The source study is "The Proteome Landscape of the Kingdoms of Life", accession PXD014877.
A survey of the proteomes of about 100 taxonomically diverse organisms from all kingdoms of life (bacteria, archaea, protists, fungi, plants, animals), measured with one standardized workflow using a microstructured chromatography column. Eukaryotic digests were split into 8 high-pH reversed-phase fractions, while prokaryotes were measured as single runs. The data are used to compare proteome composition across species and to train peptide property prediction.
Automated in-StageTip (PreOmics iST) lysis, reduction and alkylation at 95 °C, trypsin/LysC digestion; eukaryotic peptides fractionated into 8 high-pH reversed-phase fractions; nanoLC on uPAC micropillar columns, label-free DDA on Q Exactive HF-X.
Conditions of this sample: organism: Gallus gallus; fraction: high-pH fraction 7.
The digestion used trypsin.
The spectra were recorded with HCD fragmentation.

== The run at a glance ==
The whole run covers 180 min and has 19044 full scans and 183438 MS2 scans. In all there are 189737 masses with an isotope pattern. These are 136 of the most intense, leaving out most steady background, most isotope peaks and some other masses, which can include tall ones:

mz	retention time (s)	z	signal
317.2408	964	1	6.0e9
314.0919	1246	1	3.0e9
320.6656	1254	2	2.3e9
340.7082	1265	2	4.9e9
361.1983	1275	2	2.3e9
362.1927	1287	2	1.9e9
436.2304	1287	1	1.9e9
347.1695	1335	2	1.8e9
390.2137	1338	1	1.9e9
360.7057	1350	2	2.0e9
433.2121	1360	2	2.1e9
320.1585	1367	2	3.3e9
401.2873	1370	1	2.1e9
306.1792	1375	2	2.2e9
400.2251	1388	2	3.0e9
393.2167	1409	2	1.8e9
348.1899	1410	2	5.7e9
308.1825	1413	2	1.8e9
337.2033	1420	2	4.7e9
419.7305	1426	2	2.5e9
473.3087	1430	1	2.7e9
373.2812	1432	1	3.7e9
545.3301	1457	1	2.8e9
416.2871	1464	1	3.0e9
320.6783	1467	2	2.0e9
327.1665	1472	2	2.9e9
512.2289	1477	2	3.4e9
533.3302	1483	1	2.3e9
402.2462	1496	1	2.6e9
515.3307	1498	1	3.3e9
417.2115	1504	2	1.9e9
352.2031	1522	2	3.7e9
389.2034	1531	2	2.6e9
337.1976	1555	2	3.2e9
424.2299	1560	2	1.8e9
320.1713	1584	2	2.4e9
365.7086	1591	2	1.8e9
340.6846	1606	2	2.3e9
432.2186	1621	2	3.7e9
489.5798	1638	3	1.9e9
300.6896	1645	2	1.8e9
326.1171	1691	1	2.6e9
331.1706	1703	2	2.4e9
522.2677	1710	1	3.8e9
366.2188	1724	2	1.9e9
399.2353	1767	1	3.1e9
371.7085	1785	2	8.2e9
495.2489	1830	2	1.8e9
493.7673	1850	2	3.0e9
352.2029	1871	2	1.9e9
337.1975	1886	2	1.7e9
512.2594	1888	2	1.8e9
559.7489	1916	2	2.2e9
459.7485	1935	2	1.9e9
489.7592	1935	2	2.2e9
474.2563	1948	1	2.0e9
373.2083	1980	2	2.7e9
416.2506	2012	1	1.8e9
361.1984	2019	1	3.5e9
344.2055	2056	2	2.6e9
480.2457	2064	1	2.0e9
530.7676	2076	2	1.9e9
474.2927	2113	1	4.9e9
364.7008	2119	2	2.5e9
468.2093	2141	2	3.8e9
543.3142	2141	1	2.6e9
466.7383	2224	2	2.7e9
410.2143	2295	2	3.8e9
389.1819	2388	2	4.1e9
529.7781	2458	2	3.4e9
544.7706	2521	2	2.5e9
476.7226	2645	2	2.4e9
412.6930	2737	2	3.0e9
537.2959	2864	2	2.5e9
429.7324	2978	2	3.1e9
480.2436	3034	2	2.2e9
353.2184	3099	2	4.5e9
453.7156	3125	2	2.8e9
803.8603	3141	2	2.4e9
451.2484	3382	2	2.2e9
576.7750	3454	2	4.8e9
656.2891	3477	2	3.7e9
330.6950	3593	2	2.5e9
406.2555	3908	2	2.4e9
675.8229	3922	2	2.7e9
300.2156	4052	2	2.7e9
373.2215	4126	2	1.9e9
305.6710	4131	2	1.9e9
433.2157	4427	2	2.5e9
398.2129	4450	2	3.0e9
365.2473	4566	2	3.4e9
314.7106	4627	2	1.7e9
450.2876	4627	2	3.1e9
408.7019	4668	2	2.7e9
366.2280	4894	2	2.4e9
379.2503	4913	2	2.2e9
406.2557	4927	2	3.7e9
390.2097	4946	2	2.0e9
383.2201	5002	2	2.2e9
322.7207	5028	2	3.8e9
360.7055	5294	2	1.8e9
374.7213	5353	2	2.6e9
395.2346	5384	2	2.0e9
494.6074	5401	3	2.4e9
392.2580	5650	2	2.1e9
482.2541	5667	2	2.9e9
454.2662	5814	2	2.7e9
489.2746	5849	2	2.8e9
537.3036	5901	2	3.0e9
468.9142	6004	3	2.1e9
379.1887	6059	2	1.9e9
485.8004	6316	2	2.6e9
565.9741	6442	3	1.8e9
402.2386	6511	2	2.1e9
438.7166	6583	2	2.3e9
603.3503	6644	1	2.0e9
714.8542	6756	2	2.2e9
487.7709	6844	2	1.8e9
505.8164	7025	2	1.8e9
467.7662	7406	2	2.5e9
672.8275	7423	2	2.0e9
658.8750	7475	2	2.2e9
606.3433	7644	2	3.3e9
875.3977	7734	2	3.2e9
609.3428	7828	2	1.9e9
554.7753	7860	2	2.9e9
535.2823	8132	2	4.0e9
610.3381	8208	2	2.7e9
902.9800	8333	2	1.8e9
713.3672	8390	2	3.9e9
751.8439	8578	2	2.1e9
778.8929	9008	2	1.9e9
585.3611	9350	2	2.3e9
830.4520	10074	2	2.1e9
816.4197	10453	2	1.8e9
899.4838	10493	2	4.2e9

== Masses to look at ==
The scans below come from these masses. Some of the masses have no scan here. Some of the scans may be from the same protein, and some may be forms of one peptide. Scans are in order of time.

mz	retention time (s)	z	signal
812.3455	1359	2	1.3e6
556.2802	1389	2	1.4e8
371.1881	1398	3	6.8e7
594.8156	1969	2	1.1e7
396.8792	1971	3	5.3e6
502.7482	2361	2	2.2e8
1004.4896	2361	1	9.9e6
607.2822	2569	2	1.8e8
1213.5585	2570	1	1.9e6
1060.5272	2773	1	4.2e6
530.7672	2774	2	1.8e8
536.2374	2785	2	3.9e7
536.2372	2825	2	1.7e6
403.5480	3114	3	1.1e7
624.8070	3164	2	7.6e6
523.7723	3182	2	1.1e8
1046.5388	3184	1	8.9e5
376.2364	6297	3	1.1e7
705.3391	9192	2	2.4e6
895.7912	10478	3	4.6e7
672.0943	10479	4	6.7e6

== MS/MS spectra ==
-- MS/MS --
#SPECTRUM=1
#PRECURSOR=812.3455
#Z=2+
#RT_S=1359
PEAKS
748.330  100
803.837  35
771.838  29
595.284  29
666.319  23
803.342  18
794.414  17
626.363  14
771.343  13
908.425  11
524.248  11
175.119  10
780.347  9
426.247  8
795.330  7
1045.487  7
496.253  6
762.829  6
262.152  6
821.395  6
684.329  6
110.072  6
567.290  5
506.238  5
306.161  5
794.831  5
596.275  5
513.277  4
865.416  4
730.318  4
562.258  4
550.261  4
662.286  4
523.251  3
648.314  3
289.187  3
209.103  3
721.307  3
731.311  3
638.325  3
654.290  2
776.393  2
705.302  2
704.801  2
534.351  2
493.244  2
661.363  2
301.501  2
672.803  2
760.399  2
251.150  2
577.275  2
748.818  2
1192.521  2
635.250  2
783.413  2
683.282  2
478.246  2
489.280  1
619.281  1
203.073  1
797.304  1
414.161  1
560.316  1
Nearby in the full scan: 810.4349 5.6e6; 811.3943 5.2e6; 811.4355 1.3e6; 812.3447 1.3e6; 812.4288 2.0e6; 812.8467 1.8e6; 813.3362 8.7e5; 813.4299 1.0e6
Annotated peaks:
y(1) +R	175.12
y(4) +NTV	489.28
y(5) +A	560.32
y(6) +T	661.36
y(7) +C(cam)	821.40
y(8) +S	908.43
y(9) +H	1045.49
y(9)++	523.25
y(10) +M(ox)	1192.52
y(12)++ +SE	704.80
y(12)-CH4SO++	672.80
b(4)-H2O	414.16
prec-CH4SO++	780.35
prec-H2O++	803.34
prec-NH3++	803.84
imm. H	110.07
y(12)++ 13C	705.30
Putative peptide: QSSEM(ox)HSC(cam)TANTVR (very strong)
Protein: Lamin-B1 (LMNB1, P14731)

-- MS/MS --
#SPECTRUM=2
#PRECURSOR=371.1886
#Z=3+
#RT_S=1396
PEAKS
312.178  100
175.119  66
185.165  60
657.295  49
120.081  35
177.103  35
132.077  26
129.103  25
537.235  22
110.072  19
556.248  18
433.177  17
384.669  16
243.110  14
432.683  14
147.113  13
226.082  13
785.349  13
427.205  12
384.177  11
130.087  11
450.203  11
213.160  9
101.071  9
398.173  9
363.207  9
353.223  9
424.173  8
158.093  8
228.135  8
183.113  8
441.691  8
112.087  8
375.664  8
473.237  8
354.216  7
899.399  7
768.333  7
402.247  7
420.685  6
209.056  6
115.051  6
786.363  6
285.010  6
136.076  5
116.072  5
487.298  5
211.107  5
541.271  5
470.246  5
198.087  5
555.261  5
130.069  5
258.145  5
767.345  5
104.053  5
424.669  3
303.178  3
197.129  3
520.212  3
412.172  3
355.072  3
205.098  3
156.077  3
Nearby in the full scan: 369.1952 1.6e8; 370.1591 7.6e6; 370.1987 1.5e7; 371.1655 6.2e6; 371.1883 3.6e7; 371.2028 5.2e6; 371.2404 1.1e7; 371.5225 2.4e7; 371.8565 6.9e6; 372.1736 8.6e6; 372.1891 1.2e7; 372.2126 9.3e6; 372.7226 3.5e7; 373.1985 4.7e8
Annotated peaks:
y(1) +R	175.12
y(2) +H	312.18
y(3) +D	427.21
y(4) +E	556.25
y(5) +T	657.30
y(6) +Q	785.35
y(7) +N	899.40
y(7)++	450.20
b(2) +VL	213.16
y(1)-NH3	158.09
y(3)-H2O++	205.10
y(6)-H2O	767.35
y(6)-NH3	768.33
y(6)-H2O++	384.18
y(6)-NH3++	384.67
y(7)-NH3++	441.69
a(2)	185.17
internal LN	228.14
internal NQ	243.11
imm. Q	101.07
imm. H	110.07
imm. R-NH3	112.09
Putative peptide: VLNQTEDHR (very strong)
Protein: V-type proton ATPase 116 kDa subunit a 1 (ATP6V0A1, Q9I8D0)

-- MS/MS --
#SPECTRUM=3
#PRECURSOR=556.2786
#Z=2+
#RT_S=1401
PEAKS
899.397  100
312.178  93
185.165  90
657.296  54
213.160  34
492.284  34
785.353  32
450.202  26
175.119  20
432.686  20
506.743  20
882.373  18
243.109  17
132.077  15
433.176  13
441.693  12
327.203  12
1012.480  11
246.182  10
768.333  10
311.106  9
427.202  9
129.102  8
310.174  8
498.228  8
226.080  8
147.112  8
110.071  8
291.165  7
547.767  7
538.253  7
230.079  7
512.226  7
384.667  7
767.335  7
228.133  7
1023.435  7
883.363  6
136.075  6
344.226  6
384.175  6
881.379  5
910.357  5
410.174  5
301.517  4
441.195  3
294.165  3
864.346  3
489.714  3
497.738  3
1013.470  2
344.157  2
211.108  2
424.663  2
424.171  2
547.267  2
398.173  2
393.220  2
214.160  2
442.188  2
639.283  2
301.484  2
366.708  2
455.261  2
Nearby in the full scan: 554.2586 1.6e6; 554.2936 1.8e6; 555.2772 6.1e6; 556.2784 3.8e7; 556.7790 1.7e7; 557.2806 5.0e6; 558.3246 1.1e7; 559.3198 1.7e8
The same neutral mass as scan 2, at another charge and at about the same time. The peaks in common include scan 2's b(2), y(1), y(2), y(3), y(5), y(6), y(7) and y(7)++.
Annotated peaks:
y(1) +R	175.12
y(2) +H	312.18
y(3) +D	427.20
y(5) +TE	657.30
y(6) +Q	785.35
y(7) +N	899.40
y(7)++	450.20
y(8) +L	1012.48
y(8)++	506.74
b(2) +VL	213.16
b(3) +N	327.20
b(4) +Q	455.26
y(2)-H2O	294.17
y(3)-NH3	410.17
y(5)-H2O	639.28
y(6)-NH3	768.33
y(6)-H2O++	384.18
y(6)-NH3++	384.67
y(7)-H2O	881.38
y(7)-NH3	882.37
y(7)-H2O++	441.20
y(7)-NH3++	441.69
y(8)-H2O++	497.74
y(8)-NH3++	498.23
b(3)-NH3	310.17
a(2)	185.17
prec-NH3++	547.77
internal LN	228.13
internal NQ	243.11
internal NQT	344.16
imm. H	110.07
Putative peptide: VLNQTEDHR (very strong)
Protein: V-type proton ATPase 116 kDa subunit a 1 (ATP6V0A1, Q9I8D0)

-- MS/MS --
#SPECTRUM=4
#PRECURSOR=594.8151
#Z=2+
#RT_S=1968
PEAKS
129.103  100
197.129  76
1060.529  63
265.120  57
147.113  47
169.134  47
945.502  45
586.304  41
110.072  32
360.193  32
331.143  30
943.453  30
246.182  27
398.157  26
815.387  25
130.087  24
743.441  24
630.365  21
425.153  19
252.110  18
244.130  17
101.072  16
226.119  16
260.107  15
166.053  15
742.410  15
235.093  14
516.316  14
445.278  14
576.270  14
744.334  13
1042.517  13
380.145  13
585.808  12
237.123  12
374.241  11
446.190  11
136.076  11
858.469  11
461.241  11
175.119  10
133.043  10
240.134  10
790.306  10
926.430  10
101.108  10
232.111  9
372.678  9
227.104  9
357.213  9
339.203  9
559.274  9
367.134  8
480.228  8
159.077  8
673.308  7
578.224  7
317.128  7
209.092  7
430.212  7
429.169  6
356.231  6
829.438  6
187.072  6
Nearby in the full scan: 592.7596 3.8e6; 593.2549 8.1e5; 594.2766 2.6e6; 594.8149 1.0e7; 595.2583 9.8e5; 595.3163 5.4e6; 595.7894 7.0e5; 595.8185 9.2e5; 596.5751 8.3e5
Annotated peaks:
y(1) +K	147.11
y(2) +V	246.18
y(3) +Q	374.24
y(4) +A	445.28
y(5) +A	516.32
y(6) +N	630.37
y(7) +L	743.44
y(8) +D	858.47
y(9) +S	945.50
y(10) +D	1060.53
b(2) +KD	244.13
b(4) +SD	446.19
b(5) +L	559.27
b(7)++ +NA	372.68
b(8) +A	815.39
b(9) +Q	943.45
b(10) +V	1042.52
y(1)-H2O	129.10
y(1)-NH3	130.09
y(3)-H2O	356.23
y(3)-NH3	357.21
b(2)-H2O	226.12
b(2)-NH3	227.10
b(9)-NH3	926.43
a(1)	101.11
prec-H2O++	585.81
prec-NH3++	586.30
imm. Q	101.07
Putative peptide: KDSDLNAAQVK (very strong)
Protein: Lamin-B1 (LMNB1, P14731)

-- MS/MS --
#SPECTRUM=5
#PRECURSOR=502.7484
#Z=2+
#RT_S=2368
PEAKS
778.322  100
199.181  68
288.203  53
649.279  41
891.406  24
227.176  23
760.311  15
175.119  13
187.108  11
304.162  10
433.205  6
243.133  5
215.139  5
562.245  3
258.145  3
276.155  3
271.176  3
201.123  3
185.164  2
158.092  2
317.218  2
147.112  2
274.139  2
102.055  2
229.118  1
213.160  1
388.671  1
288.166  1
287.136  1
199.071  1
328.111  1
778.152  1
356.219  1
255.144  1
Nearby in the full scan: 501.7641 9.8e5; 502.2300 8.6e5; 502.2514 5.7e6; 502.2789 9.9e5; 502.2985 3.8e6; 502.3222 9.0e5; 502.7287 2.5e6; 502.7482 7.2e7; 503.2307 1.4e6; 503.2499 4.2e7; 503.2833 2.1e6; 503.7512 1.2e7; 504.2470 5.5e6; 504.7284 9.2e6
Annotated peaks:
y(1) +R	175.12
y(2) +E	304.16
y(3) +E	433.21
y(4) +E	562.25
y(5) +S	649.28
y(6) +E	778.32
y(7) +L	891.41
b(2) +LL	227.18
b(3) +E	356.22
y(1)-NH3	158.09
y(2)-NH3	287.14
y(6)-H2O	760.31
a(2)	199.18
internal LE-CO	215.14
internal LE	243.13
imm. E	102.06
Putative peptide: LLESEEER (very strong)
Protein: Lamin-B1 (LMNB1, P14731)

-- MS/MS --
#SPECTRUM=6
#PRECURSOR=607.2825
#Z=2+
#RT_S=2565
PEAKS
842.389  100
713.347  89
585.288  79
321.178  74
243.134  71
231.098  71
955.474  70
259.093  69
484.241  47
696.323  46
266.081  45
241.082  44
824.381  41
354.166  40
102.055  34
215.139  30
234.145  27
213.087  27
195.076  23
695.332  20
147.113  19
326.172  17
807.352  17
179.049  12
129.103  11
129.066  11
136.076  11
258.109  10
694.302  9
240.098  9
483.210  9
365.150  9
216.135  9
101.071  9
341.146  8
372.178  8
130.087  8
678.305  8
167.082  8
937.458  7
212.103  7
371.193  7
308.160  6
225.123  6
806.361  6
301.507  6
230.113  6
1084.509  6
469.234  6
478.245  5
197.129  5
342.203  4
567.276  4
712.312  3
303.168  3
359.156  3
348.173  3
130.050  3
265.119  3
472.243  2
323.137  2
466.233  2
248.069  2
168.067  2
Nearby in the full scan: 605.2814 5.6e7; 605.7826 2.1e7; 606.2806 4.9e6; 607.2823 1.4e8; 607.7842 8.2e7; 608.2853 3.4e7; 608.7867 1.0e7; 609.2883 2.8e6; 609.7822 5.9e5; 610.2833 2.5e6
Annotated peaks:
y(1) +K	147.11
y(2) +S	234.15
y(3) +S	321.18
y(4) +Y	484.24
y(5) +T	585.29
y(6) +Q	713.35
y(7) +E	842.39
y(8) +L	955.47
y(8)++	478.25
y(9) +E	1084.51
b(2) +EE	259.09
b(3) +L	372.18
y(1)-H2O	129.10
y(1)-NH3	130.09
y(2)-H2O	216.14
y(3)-H2O	303.17
y(4)-H2O	466.23
y(5)-H2O	567.28
y(6)-H2O	695.33
y(6)-NH3	696.32
y(6)-H2O++	348.17
y(7)-H2O	824.38
y(8)-H2O	937.46
y(8)-H2O++	469.23
b(2)-H2O	241.08
b(3)-H2O	354.17
b(4)-H2O	483.21
b(6)-H2O	712.31
a(1)	102.06
a(2)	231.10
internal QT-H2O	212.10
internal EL-CO	215.14
internal EL-H2O	225.12
internal QT	230.11
internal EQ-H2O	240.10
internal EL	243.13
internal EQ	258.11
internal TY	265.12
internal EQT-H2O	341.15
internal EQT	359.16
internal LEQ	371.19
internal LEQT	472.24
imm. Q	101.07
imm. Y	136.08
Putative peptide: EELEQTYSSK (very strong)
Protein: Lamin-B1 (LMNB1, P14731)

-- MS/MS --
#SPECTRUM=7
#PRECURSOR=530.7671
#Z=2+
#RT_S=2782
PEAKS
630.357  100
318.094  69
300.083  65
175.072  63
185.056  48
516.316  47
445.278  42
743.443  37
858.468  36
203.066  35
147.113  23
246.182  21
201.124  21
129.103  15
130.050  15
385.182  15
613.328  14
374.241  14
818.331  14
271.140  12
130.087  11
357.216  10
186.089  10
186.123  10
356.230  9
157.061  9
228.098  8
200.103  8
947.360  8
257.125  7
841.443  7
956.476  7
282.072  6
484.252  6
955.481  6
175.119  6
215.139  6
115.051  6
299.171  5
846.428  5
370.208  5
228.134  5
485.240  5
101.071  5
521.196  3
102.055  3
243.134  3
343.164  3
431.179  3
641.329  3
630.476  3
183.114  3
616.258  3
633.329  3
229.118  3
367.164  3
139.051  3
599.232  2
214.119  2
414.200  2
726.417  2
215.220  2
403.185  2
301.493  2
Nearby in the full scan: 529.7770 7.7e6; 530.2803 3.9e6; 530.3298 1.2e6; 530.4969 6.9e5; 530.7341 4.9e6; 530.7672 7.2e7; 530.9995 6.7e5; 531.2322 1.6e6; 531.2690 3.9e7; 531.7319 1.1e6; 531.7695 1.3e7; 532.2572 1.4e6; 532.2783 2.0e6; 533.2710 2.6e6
Against scan 4, the neutral mass is about 128.10 Da lighter. Shared peaks include that scan's y(1), y(2), y(3), y(4), y(5), y(6), y(7) and y(8). Shifted by that mass: that scan's b(4) to 318.09 (b(3) here), b(5) to 431.18 (b(4) here).
Annotated peaks:
y(1) +K	147.11
y(2) +V	246.18
y(3) +Q	374.24
y(4) +A	445.28
y(5) +A	516.32
y(6) +N	630.36
y(7) +L	743.44
y(8) +D	858.47
b(2) +DS	203.07
b(3) +D	318.09
b(4) +L	431.18
b(6) +NA	616.26
y(1)-H2O	129.10
y(1)-NH3	130.09
y(3)-H2O	356.23
y(3)-NH3	357.22
y(6)-NH3	613.33
y(7)-NH3	726.42
y(8)-NH3	841.44
b(2)-H2O	185.06
b(3)-H2O	300.08
b(6)-NH3	599.23
a(2)	175.07
a(4)	403.19
internal NA	186.09
internal AQ	200.10
internal DL-CO	201.12
internal LN	228.13
internal DL	229.12
internal NAA	257.13
internal AAQ	271.14
internal LNA	299.17
internal DLN	343.16
internal LNAA	370.21
internal NAAQ	385.18
internal DLNA	414.20
imm. Q	101.07
Putative peptide: DSDLNAAQVK (very strong)
Protein: Lamin-B1 (LMNB1, P14731)

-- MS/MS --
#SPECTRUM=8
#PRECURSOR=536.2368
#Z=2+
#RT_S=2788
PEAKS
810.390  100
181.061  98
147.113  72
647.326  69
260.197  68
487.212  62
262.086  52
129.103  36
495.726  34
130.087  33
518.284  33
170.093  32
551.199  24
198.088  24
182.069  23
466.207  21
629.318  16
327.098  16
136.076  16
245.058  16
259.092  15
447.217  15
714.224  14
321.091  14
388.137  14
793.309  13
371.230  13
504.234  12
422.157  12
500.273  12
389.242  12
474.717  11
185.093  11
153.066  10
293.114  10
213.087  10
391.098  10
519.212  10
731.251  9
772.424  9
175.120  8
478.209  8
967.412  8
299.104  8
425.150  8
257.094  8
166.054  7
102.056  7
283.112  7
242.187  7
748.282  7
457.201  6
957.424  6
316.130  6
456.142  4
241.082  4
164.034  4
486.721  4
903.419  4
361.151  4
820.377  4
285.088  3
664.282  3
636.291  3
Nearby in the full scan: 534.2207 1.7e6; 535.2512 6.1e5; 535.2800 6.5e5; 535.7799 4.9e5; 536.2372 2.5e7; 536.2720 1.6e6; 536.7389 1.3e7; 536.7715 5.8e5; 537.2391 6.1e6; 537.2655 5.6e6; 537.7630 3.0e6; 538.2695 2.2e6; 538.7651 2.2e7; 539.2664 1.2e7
Annotated peaks:
y(1) +K	147.11
y(2) +I	260.20
y(3) +E	389.24
y(4) +E	518.28
y(5) +E	647.33
y(6) +Y	810.39
y(7) +M(ox)	957.42
b(2) +NM(ox)	262.09
b(3) +Y	425.15
y(1)-H2O	129.10
y(1)-NH3	130.09
y(2)-H2O	242.19
y(3)-H2O	371.23
y(4)-H2O	500.27
y(5)-H2O	629.32
b(2)-CH4SO	198.09
b(2)-NH3	245.06
b(3)-CH4SO	361.15
b(6)-CH4SO	748.28
internal EE-H2O	241.08
internal EE	259.09
internal YE	293.11
internal EEE	388.14
internal YEE	422.16
internal YEEE	551.20
imm. E	102.06
imm. Y	136.08
Putative peptide: NM(ox)YEEEIK (very strong)
Protein: a variant or close relative of Lamin-B1 (LMNB1, P14731)

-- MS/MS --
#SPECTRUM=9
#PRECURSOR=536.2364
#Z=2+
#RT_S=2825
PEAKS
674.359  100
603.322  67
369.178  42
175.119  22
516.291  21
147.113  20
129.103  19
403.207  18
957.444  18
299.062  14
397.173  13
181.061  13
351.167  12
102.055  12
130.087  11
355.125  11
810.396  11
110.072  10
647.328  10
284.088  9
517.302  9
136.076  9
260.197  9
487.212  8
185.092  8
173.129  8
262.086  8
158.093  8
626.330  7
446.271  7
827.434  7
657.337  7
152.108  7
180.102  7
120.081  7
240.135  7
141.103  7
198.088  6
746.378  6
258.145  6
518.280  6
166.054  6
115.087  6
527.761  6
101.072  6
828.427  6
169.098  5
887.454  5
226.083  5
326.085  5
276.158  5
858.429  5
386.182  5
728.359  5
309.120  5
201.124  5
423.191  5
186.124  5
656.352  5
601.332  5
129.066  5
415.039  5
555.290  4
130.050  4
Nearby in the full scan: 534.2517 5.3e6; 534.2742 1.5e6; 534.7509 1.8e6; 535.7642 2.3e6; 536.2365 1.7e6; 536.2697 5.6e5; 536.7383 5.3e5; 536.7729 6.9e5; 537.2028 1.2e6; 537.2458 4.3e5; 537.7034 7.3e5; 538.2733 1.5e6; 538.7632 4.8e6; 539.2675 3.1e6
The same precursor as scan 8. Shared peaks include that scan's b(2), y(1), y(2), y(4), y(5) and y(6).
Annotated peaks:
y(1) +K	147.11
y(2) +I	260.20
y(4) +EE	518.28
y(5) +E	647.33
y(6) +Y	810.40
b(2) +NM(ox)	262.09
y(1)-H2O	129.10
y(1)-NH3	130.09
b(2)-CH4SO	198.09
imm. E	102.06
imm. Y	136.08
Putative peptide: NM(ox)YEEEIK (strong)
Protein: a variant or close relative of Lamin-B1 (LMNB1, P14731)

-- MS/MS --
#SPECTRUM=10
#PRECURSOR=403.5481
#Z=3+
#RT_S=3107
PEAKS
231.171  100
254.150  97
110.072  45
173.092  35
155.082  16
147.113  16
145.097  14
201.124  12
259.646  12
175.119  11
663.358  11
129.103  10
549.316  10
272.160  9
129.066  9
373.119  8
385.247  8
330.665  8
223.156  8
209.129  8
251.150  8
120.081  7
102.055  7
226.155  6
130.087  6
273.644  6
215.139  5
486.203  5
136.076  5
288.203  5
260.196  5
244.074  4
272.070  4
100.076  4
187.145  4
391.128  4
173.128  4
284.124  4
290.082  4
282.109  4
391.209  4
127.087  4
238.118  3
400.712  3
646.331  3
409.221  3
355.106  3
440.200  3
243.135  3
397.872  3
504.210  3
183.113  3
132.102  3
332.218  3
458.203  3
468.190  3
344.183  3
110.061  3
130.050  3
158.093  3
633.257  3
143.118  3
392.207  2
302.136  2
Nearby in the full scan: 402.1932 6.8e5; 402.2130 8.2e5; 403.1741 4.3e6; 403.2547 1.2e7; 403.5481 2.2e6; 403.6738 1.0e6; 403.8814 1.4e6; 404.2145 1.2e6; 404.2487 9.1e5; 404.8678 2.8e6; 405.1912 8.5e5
Annotated peaks:
y(1) +R	175.12
y(2) +I	288.20
y(5) +FGG	549.32
y(6) +N	663.36
y(7)++ +H	400.71
b(2) +HL	251.15
b(4) +GT	409.22
b(5)++ +H	273.64
b(6)++ +N	330.67
y(1)-NH3	158.09
y(6)-NH3	646.33
b(4)-H2O	391.21
a(2)	223.16
prec-NH3+++	397.87
internal LGT-H2O	254.15
internal LGT	272.16
imm. H	110.07
imm. F	120.08
Putative peptide: HLGTHNFGGIR (very strong)
Protein: V-type proton ATPase 116 kDa subunit a 1 (ATP6V0A1, Q9I8D0)

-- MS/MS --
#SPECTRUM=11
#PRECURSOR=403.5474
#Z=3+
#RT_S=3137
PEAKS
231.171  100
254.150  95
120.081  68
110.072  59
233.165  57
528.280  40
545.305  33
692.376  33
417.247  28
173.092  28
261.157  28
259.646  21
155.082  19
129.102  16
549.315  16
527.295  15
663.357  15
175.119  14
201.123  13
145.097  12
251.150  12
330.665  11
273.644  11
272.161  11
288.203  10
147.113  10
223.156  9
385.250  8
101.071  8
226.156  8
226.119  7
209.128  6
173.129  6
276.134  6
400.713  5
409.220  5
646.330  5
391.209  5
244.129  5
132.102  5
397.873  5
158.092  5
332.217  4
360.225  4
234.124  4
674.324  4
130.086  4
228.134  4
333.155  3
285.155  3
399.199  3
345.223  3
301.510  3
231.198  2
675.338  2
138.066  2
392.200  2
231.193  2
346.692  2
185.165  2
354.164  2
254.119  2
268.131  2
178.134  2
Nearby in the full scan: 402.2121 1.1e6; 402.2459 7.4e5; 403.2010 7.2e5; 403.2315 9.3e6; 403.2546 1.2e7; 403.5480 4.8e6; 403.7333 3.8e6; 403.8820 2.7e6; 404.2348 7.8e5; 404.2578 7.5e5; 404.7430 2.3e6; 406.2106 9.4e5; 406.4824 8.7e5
The same precursor as scan 10. Shared peaks include scan 10's b(4), b(5)++, b(6)++, y(1), y(2), y(5), y(6) and y(7)++.
Annotated peaks:
y(1) +R	175.12
y(2) +I	288.20
y(3) +G	345.22
y(5) +FG	549.32
y(6) +N	663.36
y(7)++ +H	400.71
b(2) +HL	251.15
b(4) +GT	409.22
b(5)++ +H	273.64
b(6)++ +N	330.67
y(1)-NH3	158.09
y(6)-NH3	646.33
y(7)-NH3++	392.20
b(4)-H2O	391.21
a(2)	223.16
prec-NH3+++	397.87
internal GGI	228.13
internal LGT-H2O	254.15
internal LGT	272.16
imm. H	110.07
imm. F	120.08
Putative peptide: HLGTHNFGGIR (very strong)
Protein: V-type proton ATPase 116 kDa subunit a 1 (ATP6V0A1, Q9I8D0)

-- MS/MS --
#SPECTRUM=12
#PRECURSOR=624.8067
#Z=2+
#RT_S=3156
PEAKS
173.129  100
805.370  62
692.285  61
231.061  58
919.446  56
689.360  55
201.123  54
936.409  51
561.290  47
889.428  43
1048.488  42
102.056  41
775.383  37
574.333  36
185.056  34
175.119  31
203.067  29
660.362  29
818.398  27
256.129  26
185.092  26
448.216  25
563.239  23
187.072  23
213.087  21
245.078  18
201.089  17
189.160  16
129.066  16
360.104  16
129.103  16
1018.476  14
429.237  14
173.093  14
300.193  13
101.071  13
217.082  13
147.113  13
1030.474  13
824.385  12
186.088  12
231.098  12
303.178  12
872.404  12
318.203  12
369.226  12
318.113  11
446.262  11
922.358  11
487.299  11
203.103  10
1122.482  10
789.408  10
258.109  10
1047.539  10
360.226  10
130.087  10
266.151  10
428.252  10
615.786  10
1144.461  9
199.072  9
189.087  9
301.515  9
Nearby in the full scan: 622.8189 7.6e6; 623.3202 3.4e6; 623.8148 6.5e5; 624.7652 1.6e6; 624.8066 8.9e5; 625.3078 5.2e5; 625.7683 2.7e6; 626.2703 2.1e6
Annotated peaks:
y(1) +R	175.12
y(2) +Q	303.18
y(4) +AL	487.30
y(5) +S	574.33
y(6) +N(deam)	689.36
y(7) +E	818.40
y(8) +T	919.45
y(9) +E	1048.49
b(2) +SL	201.12
y(9)-H2O	1030.47
a(2)	173.13
imm. Q	101.07
imm. E	102.06
Putative peptide: SLETEN(deam)SALQR (very strong)
Protein: Lamin-B1 (LMNB1, P14731)

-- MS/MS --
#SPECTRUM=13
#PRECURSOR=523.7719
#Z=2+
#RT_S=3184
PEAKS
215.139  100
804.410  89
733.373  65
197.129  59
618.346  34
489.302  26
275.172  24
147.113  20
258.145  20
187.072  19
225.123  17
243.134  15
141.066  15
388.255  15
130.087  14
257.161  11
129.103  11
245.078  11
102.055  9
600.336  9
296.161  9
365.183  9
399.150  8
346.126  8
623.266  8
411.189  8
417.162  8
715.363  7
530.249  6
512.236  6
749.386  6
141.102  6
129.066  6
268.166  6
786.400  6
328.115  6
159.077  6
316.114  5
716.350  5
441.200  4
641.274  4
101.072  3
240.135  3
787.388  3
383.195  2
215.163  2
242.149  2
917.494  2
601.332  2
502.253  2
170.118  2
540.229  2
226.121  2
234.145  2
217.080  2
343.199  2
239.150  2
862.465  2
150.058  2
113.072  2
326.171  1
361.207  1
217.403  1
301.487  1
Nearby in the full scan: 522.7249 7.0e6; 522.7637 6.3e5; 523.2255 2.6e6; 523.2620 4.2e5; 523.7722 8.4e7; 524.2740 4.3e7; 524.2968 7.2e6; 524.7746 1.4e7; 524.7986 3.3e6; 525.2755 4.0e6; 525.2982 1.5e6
Annotated peaks:
y(1) +K	147.11
y(2) +Q	275.17
y(3) +L	388.26
y(4) +T	489.30
y(5) +E	618.35
y(6) +D	733.37
y(7) +A	804.41
y(8) +L	917.49
b(2) +EL	243.13
y(1)-H2O	129.10
y(1)-NH3	130.09
y(2)-H2O	257.16
y(2)-NH3	258.15
y(5)-H2O	600.34
y(6)-H2O	715.36
y(6)-NH3	716.35
y(7)-H2O	786.40
y(7)-NH3	787.39
b(2)-H2O	225.12
b(3)-H2O	296.16
b(4)-H2O	411.19
b(5)-H2O	540.23
b(6)-H2O	641.27
a(1)	102.06
a(2)	215.14
internal AD-CO	159.08
internal AD	187.07
internal DE-CO	217.08
internal LQ	242.15
internal DE	245.08
internal ADE	316.11
internal DET-H2O	328.12
internal TLQ	343.20
internal DET	346.13
internal ADET	417.16
imm. Q	101.07
Putative peptide: ELADETLQK (very strong)
Protein: Lamin-B1 (LMNB1, P14731)

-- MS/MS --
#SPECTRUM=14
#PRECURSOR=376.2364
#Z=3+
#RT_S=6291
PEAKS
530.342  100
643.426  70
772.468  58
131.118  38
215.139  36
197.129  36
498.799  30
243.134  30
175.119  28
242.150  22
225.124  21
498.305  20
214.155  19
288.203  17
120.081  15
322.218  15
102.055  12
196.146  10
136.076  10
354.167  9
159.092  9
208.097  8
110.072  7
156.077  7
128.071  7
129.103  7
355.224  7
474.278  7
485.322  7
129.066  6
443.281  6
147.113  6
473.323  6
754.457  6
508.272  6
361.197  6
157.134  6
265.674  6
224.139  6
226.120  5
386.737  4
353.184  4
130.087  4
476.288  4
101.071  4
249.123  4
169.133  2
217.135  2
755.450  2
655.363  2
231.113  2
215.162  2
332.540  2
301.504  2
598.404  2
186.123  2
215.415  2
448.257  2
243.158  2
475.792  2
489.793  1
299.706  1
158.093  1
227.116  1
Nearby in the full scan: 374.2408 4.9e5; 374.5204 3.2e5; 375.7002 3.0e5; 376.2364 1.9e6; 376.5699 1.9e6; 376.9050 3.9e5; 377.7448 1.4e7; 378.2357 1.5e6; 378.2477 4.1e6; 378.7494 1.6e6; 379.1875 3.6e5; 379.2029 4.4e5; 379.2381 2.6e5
Annotated peaks:
y(1) +R	175.12
y(2) +L	288.20
y(3) +K(cam)	473.32
y(4) +G	530.34
y(4)++	265.67
y(5) +I	643.43
y(5)++	322.22
y(6) +E	772.47
y(6)++	386.74
y(7)++ +I	443.28
b(2) +LQ	242.15
y(1)-NH3	158.09
y(6)-H2O	754.46
y(8)-H2O++	498.31
y(8)-NH3++	498.80
b(2)-H2O	224.14
b(2)-NH3	225.12
a(2)	214.16
internal IE-CO	215.14
internal IE	243.13
imm. Q	101.07
imm. E	102.06
Putative peptide: LQIEIGK(cam)LR (moderate); or LQIELGK(cam)LR (very weak)
The sequence fits with Ile and with Leu.
Protein: Lamin-B1 (LMNB1, P14731) (or a close relative)

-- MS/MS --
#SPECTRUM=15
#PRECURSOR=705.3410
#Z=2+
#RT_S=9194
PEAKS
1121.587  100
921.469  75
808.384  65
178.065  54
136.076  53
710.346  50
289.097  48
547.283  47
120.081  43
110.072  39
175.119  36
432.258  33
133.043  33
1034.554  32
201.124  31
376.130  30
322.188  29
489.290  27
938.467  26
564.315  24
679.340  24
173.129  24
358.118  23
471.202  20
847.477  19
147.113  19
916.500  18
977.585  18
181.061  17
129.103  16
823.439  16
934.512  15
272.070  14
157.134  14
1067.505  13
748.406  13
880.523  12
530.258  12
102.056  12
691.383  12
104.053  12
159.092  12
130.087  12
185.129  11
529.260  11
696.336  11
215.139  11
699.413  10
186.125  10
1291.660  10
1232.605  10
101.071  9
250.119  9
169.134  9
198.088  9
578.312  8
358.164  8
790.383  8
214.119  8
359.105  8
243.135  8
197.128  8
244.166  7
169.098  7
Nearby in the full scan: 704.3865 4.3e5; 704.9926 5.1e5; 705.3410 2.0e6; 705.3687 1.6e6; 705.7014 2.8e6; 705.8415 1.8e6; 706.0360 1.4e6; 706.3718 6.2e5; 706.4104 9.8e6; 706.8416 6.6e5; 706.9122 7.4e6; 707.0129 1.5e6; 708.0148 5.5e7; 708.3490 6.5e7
Annotated peaks:
y(1) +R	175.12
y(2) +F	322.19
y(4) +LE	564.32
y(5) +D	679.34
y(6) +E	808.38
y(7) +I	921.47
y(8) +L	1034.55
y(9) +S	1121.59
b(2) +C(cam)Q	289.10
b(3) +S	376.13
y(4)-NH3	547.28
b(2)-NH3	272.07
b(3)-H2O	358.12
b(3)-NH3	359.11
b(4)-H2O	471.20
a(1)	133.04
prec-H2O++	696.34
internal SL-CO	173.13
internal SL	201.12
internal IE-CO	215.14
internal IE	243.14
internal IED	358.16
imm. Q	101.07
imm. E	102.06
imm. F	120.08
Putative peptide: C(cam)QSLIEDLEFR (very strong)
Protein: Lamin-B1 (LMNB1, P14731)

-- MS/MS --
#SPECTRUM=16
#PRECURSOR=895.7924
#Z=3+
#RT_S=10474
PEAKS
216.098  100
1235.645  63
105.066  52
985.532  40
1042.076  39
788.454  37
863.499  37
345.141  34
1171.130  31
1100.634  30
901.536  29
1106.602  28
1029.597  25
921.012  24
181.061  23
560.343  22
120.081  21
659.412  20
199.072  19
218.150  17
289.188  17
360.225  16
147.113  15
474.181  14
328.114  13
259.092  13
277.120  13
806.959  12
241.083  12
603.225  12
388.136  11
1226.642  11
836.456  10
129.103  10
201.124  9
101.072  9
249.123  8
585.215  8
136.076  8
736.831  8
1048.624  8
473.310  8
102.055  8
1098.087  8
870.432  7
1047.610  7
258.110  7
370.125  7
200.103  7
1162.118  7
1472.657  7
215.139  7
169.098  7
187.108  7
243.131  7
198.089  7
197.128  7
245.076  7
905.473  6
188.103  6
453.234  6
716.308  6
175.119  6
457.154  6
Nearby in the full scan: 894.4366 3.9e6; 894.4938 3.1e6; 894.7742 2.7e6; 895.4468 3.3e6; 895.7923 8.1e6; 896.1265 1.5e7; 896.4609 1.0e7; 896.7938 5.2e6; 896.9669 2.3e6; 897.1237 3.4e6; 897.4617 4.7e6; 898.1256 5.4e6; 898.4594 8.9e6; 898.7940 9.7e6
Annotated peaks:
y(1) +K	147.11
y(2) +A	218.15
y(3) +A	289.19
y(4) +A	360.23
y(5) +L	473.31
y(6) +S	560.34
y(7) +V	659.41
y(8) +E	788.45
y(9) +L	901.54
y(10) +Q	1029.60
y(11) +A	1100.63
y(15)++	806.96
y(16)++ +L	863.50
y(17)++ +D	921.01
y(18)++ +E	985.53
y(19)++ +L	1042.08
y(20)++ +E	1106.60
y(21)++ +E	1171.13
y(22)++ +E	1235.65
b(2) +SQ	216.10
b(3) +E	345.14
b(4) +E	474.18
b(5) +E	603.23
b(6) +L	716.31
b(12)	1472.66
b(12)++	736.83
y(1)-H2O	129.10
y(2)-NH3	201.12
y(20)-NH3++	1098.09
y(21)-H2O++	1162.12
y(22)-H2O++	1226.64
b(2)-H2O	198.09
b(2)-NH3	199.07
b(3)-NH3	328.11
b(4)-NH3	457.15
b(5)-H2O	585.22
a(2)	188.10
internal VS-H2O	169.10
internal VS	187.11
internal AQ	200.10
internal EE-H2O	241.08
internal ED	245.08
internal QE	258.11
internal EE	259.09
internal EEE-H2O	370.13
internal EEE	388.14
imm. Q	101.07
imm. E	102.06
Putative peptide: SQEEELEDLRDQIAQLEVSLAAAK (very strong)
Protein: Lamin-B1 (LMNB1, P14731)

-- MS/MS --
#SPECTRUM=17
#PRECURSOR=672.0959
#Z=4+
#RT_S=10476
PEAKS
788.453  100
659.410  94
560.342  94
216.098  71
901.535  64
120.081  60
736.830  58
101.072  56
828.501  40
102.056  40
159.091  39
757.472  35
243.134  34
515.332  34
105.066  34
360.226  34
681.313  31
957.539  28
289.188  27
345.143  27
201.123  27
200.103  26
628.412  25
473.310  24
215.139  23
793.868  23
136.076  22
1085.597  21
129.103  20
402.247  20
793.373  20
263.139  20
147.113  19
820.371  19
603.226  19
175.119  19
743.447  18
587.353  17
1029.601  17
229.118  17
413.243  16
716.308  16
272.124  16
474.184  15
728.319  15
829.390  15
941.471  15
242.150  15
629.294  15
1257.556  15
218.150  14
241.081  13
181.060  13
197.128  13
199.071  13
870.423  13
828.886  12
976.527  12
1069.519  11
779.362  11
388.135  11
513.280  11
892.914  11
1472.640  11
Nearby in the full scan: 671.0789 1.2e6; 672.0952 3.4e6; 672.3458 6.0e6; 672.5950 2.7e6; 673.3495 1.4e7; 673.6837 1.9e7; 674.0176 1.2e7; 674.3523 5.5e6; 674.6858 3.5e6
Same neutral mass as scan 16, in a different charge state and at about the same time. Recurring here: scan 16's y(3), y(4), y(5), y(6), y(7), y(8), y(9) and y(10).
Annotated peaks:
y(1) +K	147.11
y(2) +A	218.15
y(3) +A	289.19
y(4) +A	360.23
y(5) +L	473.31
y(6) +S	560.34
y(7) +V	659.41
y(8) +E	788.45
y(9) +L	901.54
y(10) +Q	1029.60
b(2) +SQ	216.10
b(3) +E	345.14
b(4) +E	474.18
b(5) +E	603.23
b(6) +L	716.31
b(12)	1472.64
b(12)++	736.83
b(13)++ +I	793.37
b(14)++ +A	828.89
b(15)++ +Q	892.91
y(1)-H2O	129.10
y(2)-NH3	201.12
y(18)-H2O++	976.53
b(2)-NH3	199.07
b(12)-NH3++	728.32
b(14)-NH3++	820.37
internal AQ	200.10
internal EL-CO	215.14
internal DL	229.12
internal QI	242.15
internal EL	243.13
internal EEE	388.14
internal LRDQ	513.28
imm. Q	101.07
imm. E	102.06
b(13)++ 13C	793.87
b(14)++ 13C	829.39
Putative peptide: SQEEELEDLRDQIAQLEVSLAAAK (very strong)
Protein: Lamin-B1 (LMNB1, P14731)

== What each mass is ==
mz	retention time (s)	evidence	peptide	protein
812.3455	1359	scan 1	QSSEM(ox)HSC(cam)TANTVR	LMNB1
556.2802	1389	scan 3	VLNQTEDHR	ATP6V0A1
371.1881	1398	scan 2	VLNQTEDHR	ATP6V0A1
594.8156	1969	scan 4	KDSDLNAAQVK	LMNB1
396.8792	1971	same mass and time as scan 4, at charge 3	KDSDLNAAQVK	LMNB1
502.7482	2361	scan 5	LLESEEER	LMNB1
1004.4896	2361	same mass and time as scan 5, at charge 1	LLESEEER	LMNB1
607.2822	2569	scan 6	EELEQTYSSK	LMNB1
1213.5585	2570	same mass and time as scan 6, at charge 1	EELEQTYSSK	LMNB1
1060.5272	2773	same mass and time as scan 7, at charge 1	DSDLNAAQVK	LMNB1
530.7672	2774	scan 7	DSDLNAAQVK	LMNB1
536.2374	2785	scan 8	NM(ox)YEEEIK	a variant or close relative of LMNB1
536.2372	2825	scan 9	NM(ox)YEEEIK	a variant or close relative of LMNB1
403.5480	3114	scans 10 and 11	HLGTHNFGGIR	ATP6V0A1
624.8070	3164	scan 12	SLETEN(deam)SALQR	LMNB1
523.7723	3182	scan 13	ELADETLQK	LMNB1
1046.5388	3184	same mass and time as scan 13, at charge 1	ELADETLQK	LMNB1
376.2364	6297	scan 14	LQIEIGK(cam)LR (I or L uncertain)	LMNB1 (or a close relative)
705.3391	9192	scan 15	C(cam)QSLIEDLEFR	LMNB1
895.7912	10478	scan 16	SQEEELEDLRDQIAQLEVSLAAAK	LMNB1
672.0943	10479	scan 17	SQEEELEDLRDQIAQLEVSLAAAK	LMNB1

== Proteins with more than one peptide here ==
- Scans 1, 4, 5, 6, 7, 8, 9, 12, 13, 14, 15, 16 and 17: 11 peptides of Lamin-B1 (LMNB1, P14731) or of its close relatives.
- Scans 2, 3, 10 and 11: 2 peptides of V-type proton ATPase 116 kDa subunit a 1 (ATP6V0A1, Q9I8D0). These scans cover residues 271-279 and 668-678 of its 838 residues.